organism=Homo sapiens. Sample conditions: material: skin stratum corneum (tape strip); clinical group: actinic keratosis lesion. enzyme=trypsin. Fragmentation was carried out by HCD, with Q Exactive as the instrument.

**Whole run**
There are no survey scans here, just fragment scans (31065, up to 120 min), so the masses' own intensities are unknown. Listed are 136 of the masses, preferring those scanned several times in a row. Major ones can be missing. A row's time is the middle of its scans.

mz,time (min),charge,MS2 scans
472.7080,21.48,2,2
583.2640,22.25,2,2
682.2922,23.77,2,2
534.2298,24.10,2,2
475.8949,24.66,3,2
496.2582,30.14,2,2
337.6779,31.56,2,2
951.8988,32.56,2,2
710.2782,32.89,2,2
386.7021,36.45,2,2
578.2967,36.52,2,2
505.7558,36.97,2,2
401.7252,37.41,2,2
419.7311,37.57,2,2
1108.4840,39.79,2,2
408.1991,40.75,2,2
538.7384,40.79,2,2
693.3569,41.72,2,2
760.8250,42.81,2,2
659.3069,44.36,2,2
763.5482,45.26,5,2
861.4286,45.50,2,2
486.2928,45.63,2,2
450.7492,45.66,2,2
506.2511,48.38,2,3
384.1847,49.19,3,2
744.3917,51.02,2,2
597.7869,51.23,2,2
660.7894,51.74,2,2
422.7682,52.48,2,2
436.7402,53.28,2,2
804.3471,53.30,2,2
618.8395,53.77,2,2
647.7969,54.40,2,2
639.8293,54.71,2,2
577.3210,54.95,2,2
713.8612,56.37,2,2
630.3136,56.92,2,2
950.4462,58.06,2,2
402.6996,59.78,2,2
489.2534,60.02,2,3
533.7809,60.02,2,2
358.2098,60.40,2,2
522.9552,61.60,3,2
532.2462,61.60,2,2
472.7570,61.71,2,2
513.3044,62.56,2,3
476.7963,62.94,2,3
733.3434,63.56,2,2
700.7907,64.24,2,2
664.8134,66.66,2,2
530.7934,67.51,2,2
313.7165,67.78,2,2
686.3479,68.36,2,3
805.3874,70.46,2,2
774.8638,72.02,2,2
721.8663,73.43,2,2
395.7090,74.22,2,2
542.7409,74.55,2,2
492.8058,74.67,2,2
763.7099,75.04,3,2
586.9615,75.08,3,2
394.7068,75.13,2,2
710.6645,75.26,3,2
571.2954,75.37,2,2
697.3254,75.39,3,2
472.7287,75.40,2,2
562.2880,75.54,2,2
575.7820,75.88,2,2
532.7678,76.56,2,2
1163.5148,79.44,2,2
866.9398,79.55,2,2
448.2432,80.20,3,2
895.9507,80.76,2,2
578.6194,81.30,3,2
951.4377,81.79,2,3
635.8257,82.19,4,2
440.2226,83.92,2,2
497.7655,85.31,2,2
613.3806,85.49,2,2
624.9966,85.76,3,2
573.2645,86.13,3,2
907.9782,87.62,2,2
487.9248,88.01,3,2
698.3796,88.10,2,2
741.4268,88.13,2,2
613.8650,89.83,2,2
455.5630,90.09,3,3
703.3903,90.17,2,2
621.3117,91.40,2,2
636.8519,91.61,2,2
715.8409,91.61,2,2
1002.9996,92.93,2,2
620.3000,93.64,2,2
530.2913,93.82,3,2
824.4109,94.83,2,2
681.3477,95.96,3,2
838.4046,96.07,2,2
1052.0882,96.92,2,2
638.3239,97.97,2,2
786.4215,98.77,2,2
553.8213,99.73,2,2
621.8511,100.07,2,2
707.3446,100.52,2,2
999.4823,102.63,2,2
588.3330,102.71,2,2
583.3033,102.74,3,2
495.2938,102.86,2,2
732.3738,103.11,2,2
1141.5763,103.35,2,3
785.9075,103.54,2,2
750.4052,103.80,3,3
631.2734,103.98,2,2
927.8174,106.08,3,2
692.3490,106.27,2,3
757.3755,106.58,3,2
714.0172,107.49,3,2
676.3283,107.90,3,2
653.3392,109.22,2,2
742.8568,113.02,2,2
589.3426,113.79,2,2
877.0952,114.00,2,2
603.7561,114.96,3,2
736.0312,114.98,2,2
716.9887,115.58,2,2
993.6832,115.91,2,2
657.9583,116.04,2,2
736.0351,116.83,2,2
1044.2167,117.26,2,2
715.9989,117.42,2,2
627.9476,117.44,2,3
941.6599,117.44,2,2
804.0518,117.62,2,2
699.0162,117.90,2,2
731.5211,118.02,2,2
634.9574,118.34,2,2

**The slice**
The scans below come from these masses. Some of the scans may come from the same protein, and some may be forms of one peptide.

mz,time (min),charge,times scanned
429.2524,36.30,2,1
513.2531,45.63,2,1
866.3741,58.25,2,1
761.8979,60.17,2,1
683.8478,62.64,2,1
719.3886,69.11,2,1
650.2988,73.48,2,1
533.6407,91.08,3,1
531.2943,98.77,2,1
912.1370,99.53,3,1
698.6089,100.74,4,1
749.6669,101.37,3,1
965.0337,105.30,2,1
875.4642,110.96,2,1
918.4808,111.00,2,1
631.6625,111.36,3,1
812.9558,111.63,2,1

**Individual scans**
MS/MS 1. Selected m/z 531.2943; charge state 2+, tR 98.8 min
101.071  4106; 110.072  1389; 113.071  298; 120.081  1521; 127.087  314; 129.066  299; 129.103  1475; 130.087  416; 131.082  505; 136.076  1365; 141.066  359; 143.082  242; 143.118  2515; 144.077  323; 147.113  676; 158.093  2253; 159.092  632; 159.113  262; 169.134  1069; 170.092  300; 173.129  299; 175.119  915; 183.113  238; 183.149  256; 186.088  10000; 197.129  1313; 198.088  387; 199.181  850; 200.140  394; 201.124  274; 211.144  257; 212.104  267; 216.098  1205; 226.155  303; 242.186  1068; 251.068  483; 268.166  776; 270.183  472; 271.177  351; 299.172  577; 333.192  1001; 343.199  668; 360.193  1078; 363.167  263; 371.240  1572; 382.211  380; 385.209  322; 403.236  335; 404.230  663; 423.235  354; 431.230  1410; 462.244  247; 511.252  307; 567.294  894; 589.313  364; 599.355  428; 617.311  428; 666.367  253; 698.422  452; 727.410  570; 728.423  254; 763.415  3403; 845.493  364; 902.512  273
Putative peptide: [+57.0215]-AGIPVYAWK
Match probability: 0.85
Source protein: Adenosylhomocysteinase (AHCY, P23526)
Peak identities: 147.113 = y1, 333.192 = y2, 404.230 = y3, 567.294 = y4, 666.367 = y5, 763.415 = y6, 382.211 = y6++, 129.066 = b1, 186.088 = b2, 299.172 = b3, 129.103 = y1-H2O, 130.087 = y1-NH3, 101.071 = a1, 158.093 = a2, 271.177 = a3, 169.134 = int PV-CO, 183.149 = int IP-CO, 197.129 = int PV, 211.144 = int IP, 268.166 = int GIP, 360.193 = int PVY, 431.230 = int PVYA, 617.311 = int PVYAW, 136.076 = Imm-Y, 159.092 = Imm-W

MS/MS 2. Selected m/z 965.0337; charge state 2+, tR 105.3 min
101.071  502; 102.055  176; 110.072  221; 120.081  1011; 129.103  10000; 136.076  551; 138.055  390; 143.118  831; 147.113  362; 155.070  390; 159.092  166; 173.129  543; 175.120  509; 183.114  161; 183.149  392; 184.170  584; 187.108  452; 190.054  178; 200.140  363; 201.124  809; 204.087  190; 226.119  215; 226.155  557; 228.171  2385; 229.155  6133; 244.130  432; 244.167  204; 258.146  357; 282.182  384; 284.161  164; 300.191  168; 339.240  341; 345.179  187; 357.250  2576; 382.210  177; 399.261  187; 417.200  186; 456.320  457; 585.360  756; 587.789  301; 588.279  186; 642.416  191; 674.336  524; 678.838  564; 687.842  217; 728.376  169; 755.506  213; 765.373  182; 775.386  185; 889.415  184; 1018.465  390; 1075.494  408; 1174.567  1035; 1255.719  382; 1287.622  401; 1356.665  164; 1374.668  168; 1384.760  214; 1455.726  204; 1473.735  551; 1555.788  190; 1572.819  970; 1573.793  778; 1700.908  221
Putative peptide: ISTDKETNEGVLSVVKPL
Match probability: 0.99
Source protein: Desmocollin-3 (DSC3, Q14574)
Peak identities: 229.155 = y2, 357.250 = y3, 456.320 = y4, 642.416 = y6, 755.506 = y7, 1255.719 = y12, 1384.760 = y13, 201.124 = b2, 417.200 = b4, 674.336 = b6, 775.386 = b7, 889.415 = b8, 1018.465 = b9, 1075.494 = b10, 1174.567 = b11, 587.789 = b11++, 1287.622 = b12, 1374.668 = b13, 687.842 = b13++, 1473.735 = b14, 1572.819 = b15, 1700.908 = b16, 339.240 = y3-H2O, 183.114 = b2-H2O, 284.161 = b3-H2O, 1356.665 = b13-H2O, 678.838 = b13-H2O++, 1455.726 = b14-H2O, 728.376 = b14-H2O++, 1555.788 = b15-NH3, 173.129 = a2, 187.108 = int SV, 226.155 = int KP, 228.171 = int VK, 244.130 = int DK, 258.146 = int KE, 282.182 = int VLS-H2O, 300.191 = int VLS, 345.179 = int TDK, 399.261 = int VLSV, 102.055 = Imm-E

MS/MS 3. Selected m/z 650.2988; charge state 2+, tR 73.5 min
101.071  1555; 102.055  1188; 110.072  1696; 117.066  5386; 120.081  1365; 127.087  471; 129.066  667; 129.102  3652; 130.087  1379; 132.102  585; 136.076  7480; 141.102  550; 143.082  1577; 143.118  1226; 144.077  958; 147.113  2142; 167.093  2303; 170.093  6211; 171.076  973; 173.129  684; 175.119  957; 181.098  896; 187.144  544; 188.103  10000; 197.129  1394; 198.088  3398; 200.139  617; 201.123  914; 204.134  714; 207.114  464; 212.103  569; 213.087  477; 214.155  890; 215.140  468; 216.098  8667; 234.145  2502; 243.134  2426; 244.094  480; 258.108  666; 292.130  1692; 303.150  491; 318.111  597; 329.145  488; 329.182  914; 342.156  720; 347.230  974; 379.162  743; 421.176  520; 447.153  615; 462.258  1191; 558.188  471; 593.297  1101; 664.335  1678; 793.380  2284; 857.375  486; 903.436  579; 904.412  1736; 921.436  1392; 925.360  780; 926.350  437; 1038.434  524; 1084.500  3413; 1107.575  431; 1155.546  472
Putative peptide: [+57.0215]-SAYQEAMDISK
Match probability: 0.85
Source protein: 14-3-3 protein sigma (SFN, P31947)
Peak identities: 147.113 = y1, 234.145 = y2, 347.230 = y3, 462.258 = y4, 593.297 = y5, 664.335 = y6, 793.380 = y7, 921.436 = y8, 1084.500 = y9, 1155.546 = y10, 216.098 = b2, 379.162 = b3, 129.102 = y1-H2O, 130.087 = y1-NH3, 904.412 = y8-NH3, 198.088 = b2-H2O, 117.066 = a1, 188.103 = a2, 173.129 = int IS-CO, 201.123 = int IS, 258.108 = int QE, 292.130 = int YQ, 318.111 = int AMD, 329.145 = int QEA, 421.176 = int YQE, 447.153 = int EAMD, 101.071 = Imm-Q, 102.055 = Imm-E, 136.076 = Imm-Y

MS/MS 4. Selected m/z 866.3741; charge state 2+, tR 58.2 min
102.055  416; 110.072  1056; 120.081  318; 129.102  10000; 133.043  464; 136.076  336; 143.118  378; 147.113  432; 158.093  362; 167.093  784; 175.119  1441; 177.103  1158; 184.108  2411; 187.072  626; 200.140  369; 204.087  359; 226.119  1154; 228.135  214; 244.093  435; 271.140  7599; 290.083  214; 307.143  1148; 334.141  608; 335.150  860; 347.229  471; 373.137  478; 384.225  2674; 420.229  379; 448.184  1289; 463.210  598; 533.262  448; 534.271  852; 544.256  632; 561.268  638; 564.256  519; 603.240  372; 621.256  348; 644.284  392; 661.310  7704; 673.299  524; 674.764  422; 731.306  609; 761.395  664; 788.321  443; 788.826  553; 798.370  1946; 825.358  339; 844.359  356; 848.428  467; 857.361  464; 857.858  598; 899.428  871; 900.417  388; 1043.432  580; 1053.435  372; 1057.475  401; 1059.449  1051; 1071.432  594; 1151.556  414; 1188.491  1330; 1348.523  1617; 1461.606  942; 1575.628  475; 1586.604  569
Putative peptide: [+57.0215]-VNLC[+57.0215]EC[+57.0215]THPTQC[+57.0215]R
Match probability: 0.85
Source protein: Desmocollin-3 (DSC3, Q14574)
Peak identities: 175.119 = y1, 335.150 = y2, 463.210 = y3, 564.256 = y4, 661.310 = y5, 798.370 = y6, 1059.449 = y8, 1188.491 = y9, 1348.523 = y10, 674.764 = y10++, 1461.606 = y11, 731.306 = y11++, 788.321 = y12++, 271.140 = b2, 384.225 = b3, 544.256 = b4, 673.299 = b5, 1071.432 = b8, 158.093 = y1-NH3, 644.284 = y5-NH3, 1053.435 = b8-H2O, 129.102 = a1, 857.361 = prec-H2O++, 857.858 = prec-NH3++, 200.140 = int NL-CO, 228.135 = int NL, 290.083 = int C[+57.0215]E, 102.055 = Imm-E, 110.072 = Imm-H, 133.043 = Imm-C(cam), 788.826 = y12++ M+1

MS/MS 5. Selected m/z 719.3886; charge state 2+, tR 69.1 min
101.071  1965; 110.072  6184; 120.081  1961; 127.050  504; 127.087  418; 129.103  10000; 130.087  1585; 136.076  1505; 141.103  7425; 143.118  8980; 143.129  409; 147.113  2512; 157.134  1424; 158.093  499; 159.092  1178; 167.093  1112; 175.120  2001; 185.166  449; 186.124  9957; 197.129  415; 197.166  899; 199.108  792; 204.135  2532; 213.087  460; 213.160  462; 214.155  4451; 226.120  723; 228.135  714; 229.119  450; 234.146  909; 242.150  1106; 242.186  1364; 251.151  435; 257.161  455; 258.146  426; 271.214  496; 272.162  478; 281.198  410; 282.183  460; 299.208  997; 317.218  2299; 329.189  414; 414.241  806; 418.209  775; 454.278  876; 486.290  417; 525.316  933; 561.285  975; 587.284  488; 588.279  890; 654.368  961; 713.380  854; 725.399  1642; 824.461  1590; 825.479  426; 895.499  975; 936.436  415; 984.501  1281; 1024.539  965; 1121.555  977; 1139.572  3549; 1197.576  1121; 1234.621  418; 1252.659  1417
Putative peptide: [+57.0215]-KLDEAVAEAHLGK
Match probability: 0.80
Close rivals: K[+57.0215]LDEAVAEAHLGK - 0.05
Source protein: Adenosylhomocysteinase (AHCY, P23526)
Peak identities, taking the likeliest candidate: 147.113 = y1, 204.135 = y2, 317.218 = y3, 454.278 = y4, 525.316 = y5, 654.368 = y6, 725.399 = y7, 824.461 = y8, 895.499 = y9, 1024.539 = y10, 1139.572 = y11, 1252.659 = y12, 186.124 = b1, 299.208 = b2, 414.241 = b3, 713.380 = b6, 984.501 = b9, 1121.555 = b10, 561.285 = b10++, 129.103 = y1-H2O, 130.087 = y1-NH3, 281.198 = b2-H2O, 282.183 = b2-NH3, 271.214 = a2, 229.119 = int LD, 242.150 = int AVA, 251.151 = int HL, 110.072 = Imm-H

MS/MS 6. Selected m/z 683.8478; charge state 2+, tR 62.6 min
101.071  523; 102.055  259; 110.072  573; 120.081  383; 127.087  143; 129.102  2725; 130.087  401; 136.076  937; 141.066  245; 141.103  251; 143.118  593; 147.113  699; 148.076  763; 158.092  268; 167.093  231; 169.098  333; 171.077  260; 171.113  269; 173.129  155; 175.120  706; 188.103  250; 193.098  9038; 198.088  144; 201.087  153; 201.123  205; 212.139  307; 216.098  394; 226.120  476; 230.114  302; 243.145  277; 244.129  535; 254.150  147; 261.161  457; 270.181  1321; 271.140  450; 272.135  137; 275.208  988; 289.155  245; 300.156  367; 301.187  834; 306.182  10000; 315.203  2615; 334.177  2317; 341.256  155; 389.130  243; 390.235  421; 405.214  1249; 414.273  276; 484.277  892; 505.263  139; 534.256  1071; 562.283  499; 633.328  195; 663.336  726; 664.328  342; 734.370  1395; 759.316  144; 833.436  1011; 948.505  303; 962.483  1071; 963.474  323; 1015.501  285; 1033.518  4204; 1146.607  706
Putative peptide: [+57.0215]-YLAEVATGDDKK
Match probability: 0.85
Source protein: 14-3-3 protein sigma (SFN, P31947)
Peak identities: 147.113 = y1, 275.208 = y2, 390.235 = y3, 505.263 = y4, 562.283 = y5, 663.336 = y6, 734.370 = y7, 833.436 = y8, 962.483 = y9, 1033.518 = y10, 1146.607 = y11, 334.177 = b2, 405.214 = b3, 534.256 = b4, 633.328 = b5, 129.102 = y1-H2O, 130.087 = y1-NH3, 1015.501 = y10-H2O, 193.098 = a1, 306.182 = a2, 143.118 = int VA-CO, 171.113 = int VA, 201.087 = int AE, 230.114 = int ATG, 244.129 = int DK, 300.156 = int AEV, 389.130 = int TGDD, 102.055 = Imm-E, 136.076 = Imm-Y

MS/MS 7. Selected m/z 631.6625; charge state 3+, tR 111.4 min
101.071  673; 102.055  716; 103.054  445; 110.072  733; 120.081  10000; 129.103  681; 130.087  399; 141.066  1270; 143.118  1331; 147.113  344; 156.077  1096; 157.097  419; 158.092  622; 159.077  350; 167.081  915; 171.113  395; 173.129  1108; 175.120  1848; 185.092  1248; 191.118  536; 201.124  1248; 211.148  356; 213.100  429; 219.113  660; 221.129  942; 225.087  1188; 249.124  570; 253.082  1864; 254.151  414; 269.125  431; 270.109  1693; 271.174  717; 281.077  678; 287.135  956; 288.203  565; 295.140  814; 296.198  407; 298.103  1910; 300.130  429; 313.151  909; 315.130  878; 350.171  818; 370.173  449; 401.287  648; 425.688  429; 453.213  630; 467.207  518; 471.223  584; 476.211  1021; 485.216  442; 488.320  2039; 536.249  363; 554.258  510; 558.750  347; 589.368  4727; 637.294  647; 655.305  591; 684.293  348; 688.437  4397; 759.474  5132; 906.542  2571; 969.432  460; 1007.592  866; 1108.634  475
Putative peptide: [+57.0215]-QEPSQGTTTFAVTSILR
Match probability: 0.65
Close rivals: QE[+57.0215]PSQGTTTFAVTSILR - 0.10
Source protein: Immunoglobulin heavy constant alpha 1 (IGHA1, P01876), if the peptide is right
Peak identities, taking the likeliest candidate: 175.120 = y1, 288.203 = y2, 401.287 = y3, 488.320 = y4, 589.368 = y5, 688.437 = y6, 759.474 = y7, 906.542 = y8, 1007.592 = y9, 1108.634 = y10, 315.130 = b2, 684.293 = b6, 271.174 = y2-NH3, 298.103 = b2-NH3, 969.432 = b9-H2O, 158.092 = a1, 287.135 = a2, 141.066 = int GT-H2O, 143.118 = int AV-CO, 157.097 = int PS-CO, 159.077 = int GT, 167.081 = int PS-H2O, 171.113 = int AV, 173.129 = int VT-CO, 185.092 = int PS, 191.118 = int FA-CO, 201.124 = int VT, 219.113 = int FA, 221.129 = int TF-CO, 249.124 = int TF, 295.140 = int PSQ-H2O, 313.151 = int PSQ, 350.171 = int TTF, 370.173 = int PSQG, 471.223 = int PSQGT, 101.071 = Imm-Q, 102.055 = Imm-E, 120.081 = Imm-F

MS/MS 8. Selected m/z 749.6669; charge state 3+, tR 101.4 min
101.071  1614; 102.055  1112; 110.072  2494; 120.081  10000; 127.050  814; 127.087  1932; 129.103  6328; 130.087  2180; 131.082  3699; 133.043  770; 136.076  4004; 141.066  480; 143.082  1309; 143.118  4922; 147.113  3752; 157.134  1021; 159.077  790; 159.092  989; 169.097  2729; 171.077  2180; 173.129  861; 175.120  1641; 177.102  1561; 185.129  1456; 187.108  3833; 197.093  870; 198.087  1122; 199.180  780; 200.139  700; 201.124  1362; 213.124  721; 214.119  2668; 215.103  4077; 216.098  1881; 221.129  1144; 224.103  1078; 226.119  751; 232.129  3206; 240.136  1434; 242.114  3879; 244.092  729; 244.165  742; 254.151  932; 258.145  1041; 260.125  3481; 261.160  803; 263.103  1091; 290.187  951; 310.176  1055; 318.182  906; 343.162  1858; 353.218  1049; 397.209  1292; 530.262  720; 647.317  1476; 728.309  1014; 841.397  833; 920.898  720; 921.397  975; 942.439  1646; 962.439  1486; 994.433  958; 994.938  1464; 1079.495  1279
Putative peptide: [+57.0215]-TTFDEAM[+15.9949]ADLHTLSEDSYK
Match probability: 0.90
Source protein: 14-3-3 protein sigma (SFN, P31947)
Peak identities: 147.113 = y1, 310.176 = y2, 397.209 = y3, 728.309 = y6, 841.397 = y7, 942.439 = y8, 1079.495 = y9, 920.898 = y16++, 994.433 = y17++, 159.077 = b1, 260.125 = b2, 129.103 = y1-H2O, 130.087 = y1-NH3, 962.439 = y17-CH4SO++, 242.114 = b2-H2O, 131.082 = a1, 232.129 = a2, 102.055 = Imm-E, 110.072 = Imm-H, 120.081 = Imm-F, 136.076 = Imm-Y, 921.397 = y16++ M+1, 994.938 = y17++ M+1

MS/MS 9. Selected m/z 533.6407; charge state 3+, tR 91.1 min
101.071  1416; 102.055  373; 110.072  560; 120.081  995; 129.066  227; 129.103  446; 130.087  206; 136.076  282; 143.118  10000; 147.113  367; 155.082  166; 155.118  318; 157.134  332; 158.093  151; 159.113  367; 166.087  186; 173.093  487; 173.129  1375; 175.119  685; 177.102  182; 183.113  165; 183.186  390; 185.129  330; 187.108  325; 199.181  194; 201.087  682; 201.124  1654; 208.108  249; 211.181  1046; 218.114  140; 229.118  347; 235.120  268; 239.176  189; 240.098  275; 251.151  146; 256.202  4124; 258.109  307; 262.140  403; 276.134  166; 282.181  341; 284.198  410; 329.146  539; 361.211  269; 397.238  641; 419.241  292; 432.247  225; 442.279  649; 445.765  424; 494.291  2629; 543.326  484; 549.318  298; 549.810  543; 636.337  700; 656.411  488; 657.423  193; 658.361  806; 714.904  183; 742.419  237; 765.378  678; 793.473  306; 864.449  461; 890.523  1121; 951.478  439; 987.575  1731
Putative peptide: [+57.0215]-LIAEQPPHLTPGIR
Match probability: 0.85
Source protein: Phosphoserine phosphatase (PSPH, P78330)
Peak identities: 175.119 = y1, 442.279 = y4, 543.326 = y5, 656.411 = y6, 793.473 = y7, 397.238 = y7++, 890.523 = y8, 445.765 = y8++, 987.575 = y9, 494.291 = y9++, 658.361 = y12++, 714.904 = y13++, 284.198 = b2, 158.093 = y1-NH3, 549.318 = y10-H2O++, 549.810 = y10-NH3++, 143.118 = a1, 256.202 = a2, 155.082 = int PG, 157.134 = int IA-CO, 173.093 = int AE-CO, 185.129 = int IA, 201.087 = int AE, 235.120 = int PH, 240.098 = int EQ-H2O, 251.151 = int HL, 258.109 = int EQ, 329.146 = int AEQ, 101.071 = Imm-Q, 102.055 = Imm-E, 110.072 = Imm-H

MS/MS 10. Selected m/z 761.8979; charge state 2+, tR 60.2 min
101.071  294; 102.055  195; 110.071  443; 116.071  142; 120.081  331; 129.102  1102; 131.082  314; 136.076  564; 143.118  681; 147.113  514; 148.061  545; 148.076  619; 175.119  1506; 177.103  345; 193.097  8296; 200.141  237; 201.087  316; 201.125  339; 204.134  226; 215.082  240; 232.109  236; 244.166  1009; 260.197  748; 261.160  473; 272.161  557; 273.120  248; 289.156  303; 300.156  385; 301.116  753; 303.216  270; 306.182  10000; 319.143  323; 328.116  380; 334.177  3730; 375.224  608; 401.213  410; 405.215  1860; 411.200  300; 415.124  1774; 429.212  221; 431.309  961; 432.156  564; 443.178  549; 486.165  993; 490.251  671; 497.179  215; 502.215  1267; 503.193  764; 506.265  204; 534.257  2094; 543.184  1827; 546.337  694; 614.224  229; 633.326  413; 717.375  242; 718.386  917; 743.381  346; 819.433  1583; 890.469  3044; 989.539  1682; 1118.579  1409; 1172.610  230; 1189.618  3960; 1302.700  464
Against scan 6, the neutral mass is about 156.10 Da heavier. Recurring here: scan 6's b2, b3, b4 and b5. Moved by the same mass: that scan's y1 to 303.216 (y2 here), y2 to 431.309 (y3 here), y3 to 546.337 (y4 here), y5 to 718.386 (y6 here), y6 to 819.433 (y7 here).
Putative peptide: [+57.0215]-YLAEVATGDDKKR
Match probability: 0.85
Source protein: 14-3-3 protein sigma (SFN, P31947)
Peak identities: 175.119 = y1, 303.216 = y2, 431.309 = y3, 546.337 = y4, 718.386 = y6, 819.433 = y7, 890.469 = y8, 989.539 = y9, 1118.579 = y10, 1189.618 = y11, 1302.700 = y12, 334.177 = b2, 405.215 = b3, 534.257 = b4, 633.326 = b5, 401.213 = y7-H2O++, 193.097 = a1, 306.182 = a2, 506.265 = a4, 201.087 = int AE, 272.161 = int VAT, 300.156 = int AEV, 102.055 = Imm-E, 136.076 = Imm-Y

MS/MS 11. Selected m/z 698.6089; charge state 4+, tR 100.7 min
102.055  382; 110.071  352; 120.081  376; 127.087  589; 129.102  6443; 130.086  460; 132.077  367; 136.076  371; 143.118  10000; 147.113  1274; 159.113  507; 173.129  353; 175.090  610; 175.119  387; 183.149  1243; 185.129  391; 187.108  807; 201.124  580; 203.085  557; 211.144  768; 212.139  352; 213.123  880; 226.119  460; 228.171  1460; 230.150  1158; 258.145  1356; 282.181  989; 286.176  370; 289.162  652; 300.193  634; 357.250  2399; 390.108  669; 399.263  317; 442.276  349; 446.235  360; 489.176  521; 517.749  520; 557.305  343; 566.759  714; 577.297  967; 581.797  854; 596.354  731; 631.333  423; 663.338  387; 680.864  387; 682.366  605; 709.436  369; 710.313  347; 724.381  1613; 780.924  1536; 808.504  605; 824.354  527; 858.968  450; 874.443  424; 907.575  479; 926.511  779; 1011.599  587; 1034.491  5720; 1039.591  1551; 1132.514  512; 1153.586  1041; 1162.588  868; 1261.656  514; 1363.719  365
Putative peptide: [+57.0215]-ISTDKETNEGVLSVVKPLNYEENR
Match probability: 0.60
Close rivals: ISTDKETNE[+57.0215]GVLSVVKPLNYEENR - 0.05; ISTDKE[+57.0215]TNEGVLSVVKPLNYEENR - 0.05
Source protein: Desmocollin-3 (DSC3, Q14574), if the peptide is right
Peak identities, taking the likeliest candidate: 175.119 = y1, 289.162 = y2, 710.313 = y5, 824.354 = y6, 1034.491 = y8, 517.749 = y8++, 1162.588 = y9, 581.797 = y9++, 1261.656 = y10, 631.333 = y10++, 680.864 = y11++, 724.381 = y12++, 780.924 = y13++, 858.968 = y15++, 874.443 = y23+++, 258.145 = b2, 1132.514 = b10, 566.759 = b10++, 143.118 = a1, 230.150 = a2, 159.113 = int SV-CO, 173.129 = int LS-CO, 183.149 = int PL-CO, 187.108 = int SV, 201.124 = int LS, 211.144 = int PL, 228.171 = int VK, 282.181 = int VLS-H2O, 286.176 = int SVV, 300.193 = int VLS, 399.263 = int VLSV, 102.055 = Imm-E, 136.076 = Imm-Y

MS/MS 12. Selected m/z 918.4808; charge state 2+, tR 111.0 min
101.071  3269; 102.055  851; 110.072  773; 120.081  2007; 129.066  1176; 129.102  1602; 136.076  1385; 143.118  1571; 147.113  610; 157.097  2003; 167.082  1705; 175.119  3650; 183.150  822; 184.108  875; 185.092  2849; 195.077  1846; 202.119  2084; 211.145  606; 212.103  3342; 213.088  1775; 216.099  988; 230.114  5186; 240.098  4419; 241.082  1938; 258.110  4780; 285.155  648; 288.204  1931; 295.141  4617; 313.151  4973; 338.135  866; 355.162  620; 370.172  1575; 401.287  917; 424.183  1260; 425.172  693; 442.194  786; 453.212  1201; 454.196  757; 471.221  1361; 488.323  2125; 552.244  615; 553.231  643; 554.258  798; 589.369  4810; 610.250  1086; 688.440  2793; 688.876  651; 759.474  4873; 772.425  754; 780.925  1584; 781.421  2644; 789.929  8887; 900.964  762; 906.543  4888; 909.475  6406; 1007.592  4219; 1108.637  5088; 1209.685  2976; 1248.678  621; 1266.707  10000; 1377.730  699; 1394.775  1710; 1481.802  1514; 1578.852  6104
Putative peptide: QEPSQGTTTFAVTSILR
Match probability: 0.99
Source protein: Immunoglobulin heavy constant alpha 1 (IGHA1, P01876)
Peak identities: 175.119 = y1, 288.204 = y2, 401.287 = y3, 488.323 = y4, 589.369 = y5, 688.440 = y6, 759.474 = y7, 906.543 = y8, 1007.592 = y9, 1108.637 = y10, 1209.685 = y11, 1266.707 = y12, 1394.775 = y13, 1481.802 = y14, 1578.852 = y15, 789.929 = y15++, 258.110 = b2, 355.162 = b3, 442.194 = b4, 1377.730 = y13-NH3, 688.876 = y13-H2O++, 780.925 = y15-H2O++, 781.421 = y15-NH3++, 240.098 = b2-H2O, 241.082 = b2-NH3, 338.135 = b3-NH3, 424.183 = b4-H2O, 425.172 = b4-NH3, 552.244 = b5-H2O, 553.231 = b5-NH3, 610.250 = b6-NH3, 101.071 = a1, 230.114 = a2, 909.475 = prec-H2O++, 157.097 = int PS-CO, 167.082 = int PS-H2O, 185.092 = int PS, 216.099 = int SQ, 295.141 = int PSQ-H2O, 313.151 = int PSQ, 370.172 = int PSQG, 471.221 = int PSQGT, 102.055 = Imm-E, 120.081 = Imm-F

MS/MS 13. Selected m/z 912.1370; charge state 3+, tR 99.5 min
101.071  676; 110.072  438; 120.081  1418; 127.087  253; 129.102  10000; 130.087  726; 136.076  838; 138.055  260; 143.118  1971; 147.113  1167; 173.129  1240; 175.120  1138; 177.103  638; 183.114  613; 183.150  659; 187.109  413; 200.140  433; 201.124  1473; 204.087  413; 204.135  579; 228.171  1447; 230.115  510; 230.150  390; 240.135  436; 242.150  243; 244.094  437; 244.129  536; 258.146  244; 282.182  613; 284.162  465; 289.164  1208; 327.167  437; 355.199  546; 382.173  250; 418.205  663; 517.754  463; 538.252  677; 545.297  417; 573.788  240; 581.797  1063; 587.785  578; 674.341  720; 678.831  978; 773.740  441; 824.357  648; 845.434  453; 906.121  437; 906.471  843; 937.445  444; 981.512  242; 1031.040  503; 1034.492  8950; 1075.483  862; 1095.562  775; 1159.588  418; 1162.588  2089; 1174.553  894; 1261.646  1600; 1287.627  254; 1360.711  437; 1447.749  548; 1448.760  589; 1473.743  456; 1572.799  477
Relative to scan 2, this peptide measures about 805.34 Da heavier. Recurring here: scan 2's b2, b6, b10, b11, b11++, b12, b14 and b15. Moved by the same mass: scan 2's y2 to 1034.492 (y8 here), y3 to 1162.588 (y9 here), y4 to 1261.646 (y10 here), y6 to 1447.749 (y12 here).
Putative peptide: ISTDKETNEGVLSVVKPLNYEENR
Match probability: 0.99
Source protein: Desmocollin-3 (DSC3, Q14574)
Peak identities: 175.120 = y1, 289.164 = y2, 418.205 = y3, 824.357 = y6, 937.445 = y7, 1034.492 = y8, 517.754 = y8++, 1162.588 = y9, 581.797 = y9++, 1261.646 = y10, 1360.711 = y11, 1447.749 = y12, 1031.040 = y18++, 1095.562 = y19++, 1159.588 = y20++, 845.434 = y22+++, 201.124 = b2, 545.297 = b5, 674.341 = b6, 1075.483 = b10, 538.252 = b10++, 1174.553 = b11, 587.785 = b11++, 1287.627 = b12, 1473.743 = b14, 1572.799 = b15, 183.114 = b2-H2O, 284.162 = b3-H2O, 678.831 = b13-H2O++, 173.129 = a2, 906.121 = prec-H2O+++, 906.471 = prec-NH3+++, 187.109 = int SV, 228.171 = int VK, 230.150 = int KE-CO, 240.135 = int KE-H2O, 244.094 = int NE, 244.129 = int DK, 258.146 = int KE, 136.076 = Imm-Y, 1448.760 = y12 M+1

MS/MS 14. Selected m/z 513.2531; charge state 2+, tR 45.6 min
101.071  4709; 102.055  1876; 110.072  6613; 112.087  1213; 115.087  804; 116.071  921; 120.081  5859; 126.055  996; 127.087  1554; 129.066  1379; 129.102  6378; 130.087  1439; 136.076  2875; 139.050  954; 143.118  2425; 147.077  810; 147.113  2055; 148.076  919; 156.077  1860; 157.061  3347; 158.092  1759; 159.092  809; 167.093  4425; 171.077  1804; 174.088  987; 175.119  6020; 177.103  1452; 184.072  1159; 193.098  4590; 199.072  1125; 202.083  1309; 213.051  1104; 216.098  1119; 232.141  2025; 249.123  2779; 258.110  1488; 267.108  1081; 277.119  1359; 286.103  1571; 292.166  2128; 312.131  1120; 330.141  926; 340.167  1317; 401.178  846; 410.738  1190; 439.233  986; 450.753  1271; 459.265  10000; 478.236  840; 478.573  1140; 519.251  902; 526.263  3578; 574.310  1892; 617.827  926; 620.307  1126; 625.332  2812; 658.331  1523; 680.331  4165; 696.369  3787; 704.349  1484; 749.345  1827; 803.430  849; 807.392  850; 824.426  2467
Putative peptide: [+57.0215]-GSQAVSYTR
Match probability: 0.70
Source protein: IgGFc-binding protein (FCGBP, Q9Y6R7), if the peptide is right
Peak identities: 175.119 = y1, 439.233 = y3, 526.263 = y4, 625.332 = y5, 696.369 = y6, 824.426 = y7, 202.083 = b2, 330.141 = b3, 401.178 = b4, 158.092 = y1-NH3, 184.072 = b2-H2O, 312.131 = b3-H2O, 174.088 = a2, 101.071 = Imm-Q, 112.087 = Imm-R-NH3, 136.076 = Imm-Y

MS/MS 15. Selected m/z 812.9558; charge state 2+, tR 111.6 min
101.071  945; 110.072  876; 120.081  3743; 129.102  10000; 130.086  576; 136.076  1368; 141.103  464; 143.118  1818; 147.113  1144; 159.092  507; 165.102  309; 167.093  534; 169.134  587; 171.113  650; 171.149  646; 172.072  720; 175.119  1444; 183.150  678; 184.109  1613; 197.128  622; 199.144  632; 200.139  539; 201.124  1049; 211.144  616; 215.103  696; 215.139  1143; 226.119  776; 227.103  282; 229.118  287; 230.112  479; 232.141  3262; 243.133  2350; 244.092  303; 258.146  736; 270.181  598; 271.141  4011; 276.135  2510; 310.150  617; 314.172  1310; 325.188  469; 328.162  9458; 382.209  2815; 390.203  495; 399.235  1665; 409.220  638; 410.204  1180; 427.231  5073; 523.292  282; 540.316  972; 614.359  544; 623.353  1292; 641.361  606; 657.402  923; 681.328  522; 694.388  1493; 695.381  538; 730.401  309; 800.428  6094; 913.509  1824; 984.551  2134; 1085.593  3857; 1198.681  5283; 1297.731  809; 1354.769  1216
Putative peptide: [+57.0215]-VNGVLTALPVSVADGR
Match probability: 0.55
Source protein: IgGFc-binding protein (FCGBP, Q9Y6R7), if the peptide is right
Peak identities: 175.119 = y1, 232.141 = y2, 800.428 = y8, 913.509 = y9, 984.551 = y10, 1085.593 = y11, 1198.681 = y12, 1354.769 = y14, 271.141 = b2, 328.162 = b3, 427.231 = b4, 540.316 = b5, 641.361 = b6, 310.150 = b3-H2O, 409.220 = b4-H2O, 410.204 = b4-NH3, 523.292 = b5-NH3, 623.353 = b6-H2O, 694.388 = b7-H2O, 695.381 = b7-NH3, 129.102 = a1, 399.235 = a4, 143.118 = int VA-CO, 169.134 = int PV-CO, 171.113 = int VA, 172.072 = int NG, 183.150 = int LP-CO, 197.128 = int PV, 211.144 = int LP, 215.139 = int LT, 244.092 = int ADG, 258.146 = int SVA, 270.181 = int GVL

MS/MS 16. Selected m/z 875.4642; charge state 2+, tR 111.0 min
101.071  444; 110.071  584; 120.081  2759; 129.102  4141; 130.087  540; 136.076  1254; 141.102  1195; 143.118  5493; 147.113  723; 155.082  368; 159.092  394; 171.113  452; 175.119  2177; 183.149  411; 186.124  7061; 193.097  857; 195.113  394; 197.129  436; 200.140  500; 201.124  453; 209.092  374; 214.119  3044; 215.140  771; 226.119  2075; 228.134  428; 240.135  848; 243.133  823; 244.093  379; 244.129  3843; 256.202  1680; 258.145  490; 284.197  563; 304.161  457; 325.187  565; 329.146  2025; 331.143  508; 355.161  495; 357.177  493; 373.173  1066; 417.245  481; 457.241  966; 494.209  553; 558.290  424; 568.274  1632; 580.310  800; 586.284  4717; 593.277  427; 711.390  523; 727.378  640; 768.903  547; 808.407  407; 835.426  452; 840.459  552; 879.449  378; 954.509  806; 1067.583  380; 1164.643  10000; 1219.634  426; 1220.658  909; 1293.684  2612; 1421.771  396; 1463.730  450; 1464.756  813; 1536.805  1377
Putative peptide: [+57.0215]-GVDKEPLNLFYIER
Match probability: 0.70
Source protein: Desmocollin-3 (DSC3, Q14574), if the peptide is right
Peak identities: 175.119 = y1, 304.161 = y2, 417.245 = y3, 580.310 = y4, 727.378 = y5, 840.459 = y6, 954.509 = y7, 1067.583 = y8, 1164.643 = y9, 1293.684 = y10, 1421.771 = y11, 711.390 = y11++, 1536.805 = y12, 768.903 = y12++, 214.119 = b2, 329.146 = b3, 457.241 = b4, 586.284 = b5, 568.274 = b5-H2O, 186.124 = a2, 558.290 = a5, 200.140 = int LN-CO, 215.140 = int IE-CO, 228.134 = int LN, 240.135 = int KE-H2O, 243.133 = int IE, 244.129 = int DK, 258.145 = int KE, 325.187 = int PLN, 355.161 = int DKE-H2O, 373.173 = int DKE, 120.081 = Imm-F, 136.076 = Imm-Y

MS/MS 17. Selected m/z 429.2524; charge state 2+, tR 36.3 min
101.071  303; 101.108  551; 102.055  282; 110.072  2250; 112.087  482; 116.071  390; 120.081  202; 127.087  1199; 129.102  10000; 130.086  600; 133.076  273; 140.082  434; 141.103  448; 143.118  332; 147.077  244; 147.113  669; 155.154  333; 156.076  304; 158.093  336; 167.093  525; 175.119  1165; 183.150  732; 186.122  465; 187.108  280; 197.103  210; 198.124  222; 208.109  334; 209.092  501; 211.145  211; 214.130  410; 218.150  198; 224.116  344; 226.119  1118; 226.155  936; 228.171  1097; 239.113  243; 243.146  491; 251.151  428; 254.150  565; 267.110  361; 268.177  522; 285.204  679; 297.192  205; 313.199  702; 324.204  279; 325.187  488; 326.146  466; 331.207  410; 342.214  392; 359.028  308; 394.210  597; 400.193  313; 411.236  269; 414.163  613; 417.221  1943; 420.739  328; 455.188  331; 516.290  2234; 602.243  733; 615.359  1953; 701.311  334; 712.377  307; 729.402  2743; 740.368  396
Putative peptide: KNVVGGQR
Match probability: 0.99
Source protein: 14-3-3 protein sigma (SFN, P31947)
Peak identities: 175.119 = y1, 417.221 = y4, 516.290 = y5, 615.359 = y6, 729.402 = y7, 243.146 = b2, 342.214 = b3, 158.093 = y1-NH3, 400.193 = y4-NH3, 712.377 = y7-NH3, 226.119 = b2-NH3, 324.204 = b3-H2O, 325.187 = b3-NH3, 101.108 = a1, 420.739 = prec-NH3++, 101.071 = Imm-Q, 112.087 = Imm-R-NH3

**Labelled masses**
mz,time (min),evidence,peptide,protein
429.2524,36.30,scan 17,KNVVGGQR,SFN
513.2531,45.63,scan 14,[+57.0215]-GSQAVSYTR (uncertain),"FCGBP, if the peptide is right"
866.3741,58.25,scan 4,[+57.0215]-VNLC[+57.0215]EC[+57.0215]THPTQC[+57.0215]R,DSC3
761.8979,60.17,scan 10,[+57.0215]-YLAEVATGDDKKR,SFN
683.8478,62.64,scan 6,[+57.0215]-YLAEVATGDDKK,SFN
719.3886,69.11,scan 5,[+57.0215]-KLDEAVAEAHLGK (site uncertain),AHCY
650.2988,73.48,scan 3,[+57.0215]-SAYQEAMDISK,SFN
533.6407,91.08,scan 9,[+57.0215]-LIAEQPPHLTPGIR,PSPH
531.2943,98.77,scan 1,[+57.0215]-AGIPVYAWK,AHCY
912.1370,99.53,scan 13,ISTDKETNEGVLSVVKPLNYEENR,DSC3
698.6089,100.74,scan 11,[+57.0215]-ISTDKETNEGVLSVVKPLNYEENR (uncertain),"DSC3, if the peptide is right"
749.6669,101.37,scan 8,[+57.0215]-TTFDEAM[+15.9949]ADLHTLSEDSYK,SFN
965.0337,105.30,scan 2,ISTDKETNEGVLSVVKPL,DSC3
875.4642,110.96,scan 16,[+57.0215]-GVDKEPLNLFYIER (uncertain),"DSC3, if the peptide is right"
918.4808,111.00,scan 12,QEPSQGTTTFAVTSILR,IGHA1
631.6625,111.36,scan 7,[+57.0215]-QEPSQGTTTFAVTSILR (uncertain),"IGHA1, if the peptide is right"
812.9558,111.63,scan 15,[+57.0215]-VNGVLTALPVSVADGR (uncertain),"FCGBP, if the peptide is right"

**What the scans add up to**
- Scans 1 and 5: 2 peptides of Adenosylhomocysteinase (AHCY, P23526). These scans cover residues 95-103 and 389-401 of its 432 residues.
- Scans 2, 4 and 13: 3 peptides of Desmocollin-3 (DSC3, Q14574). These scans cover residues 406-429 and 666-678 of its 896 residues. Scans 11 and 16 may belong here too.
- Scans 3, 6, 8, 10 and 17: 5 peptides of 14-3-3 protein sigma (SFN, P31947). These scans cover residues 49-56, 130-142, 149-159 and 196-214 of its 248 residues.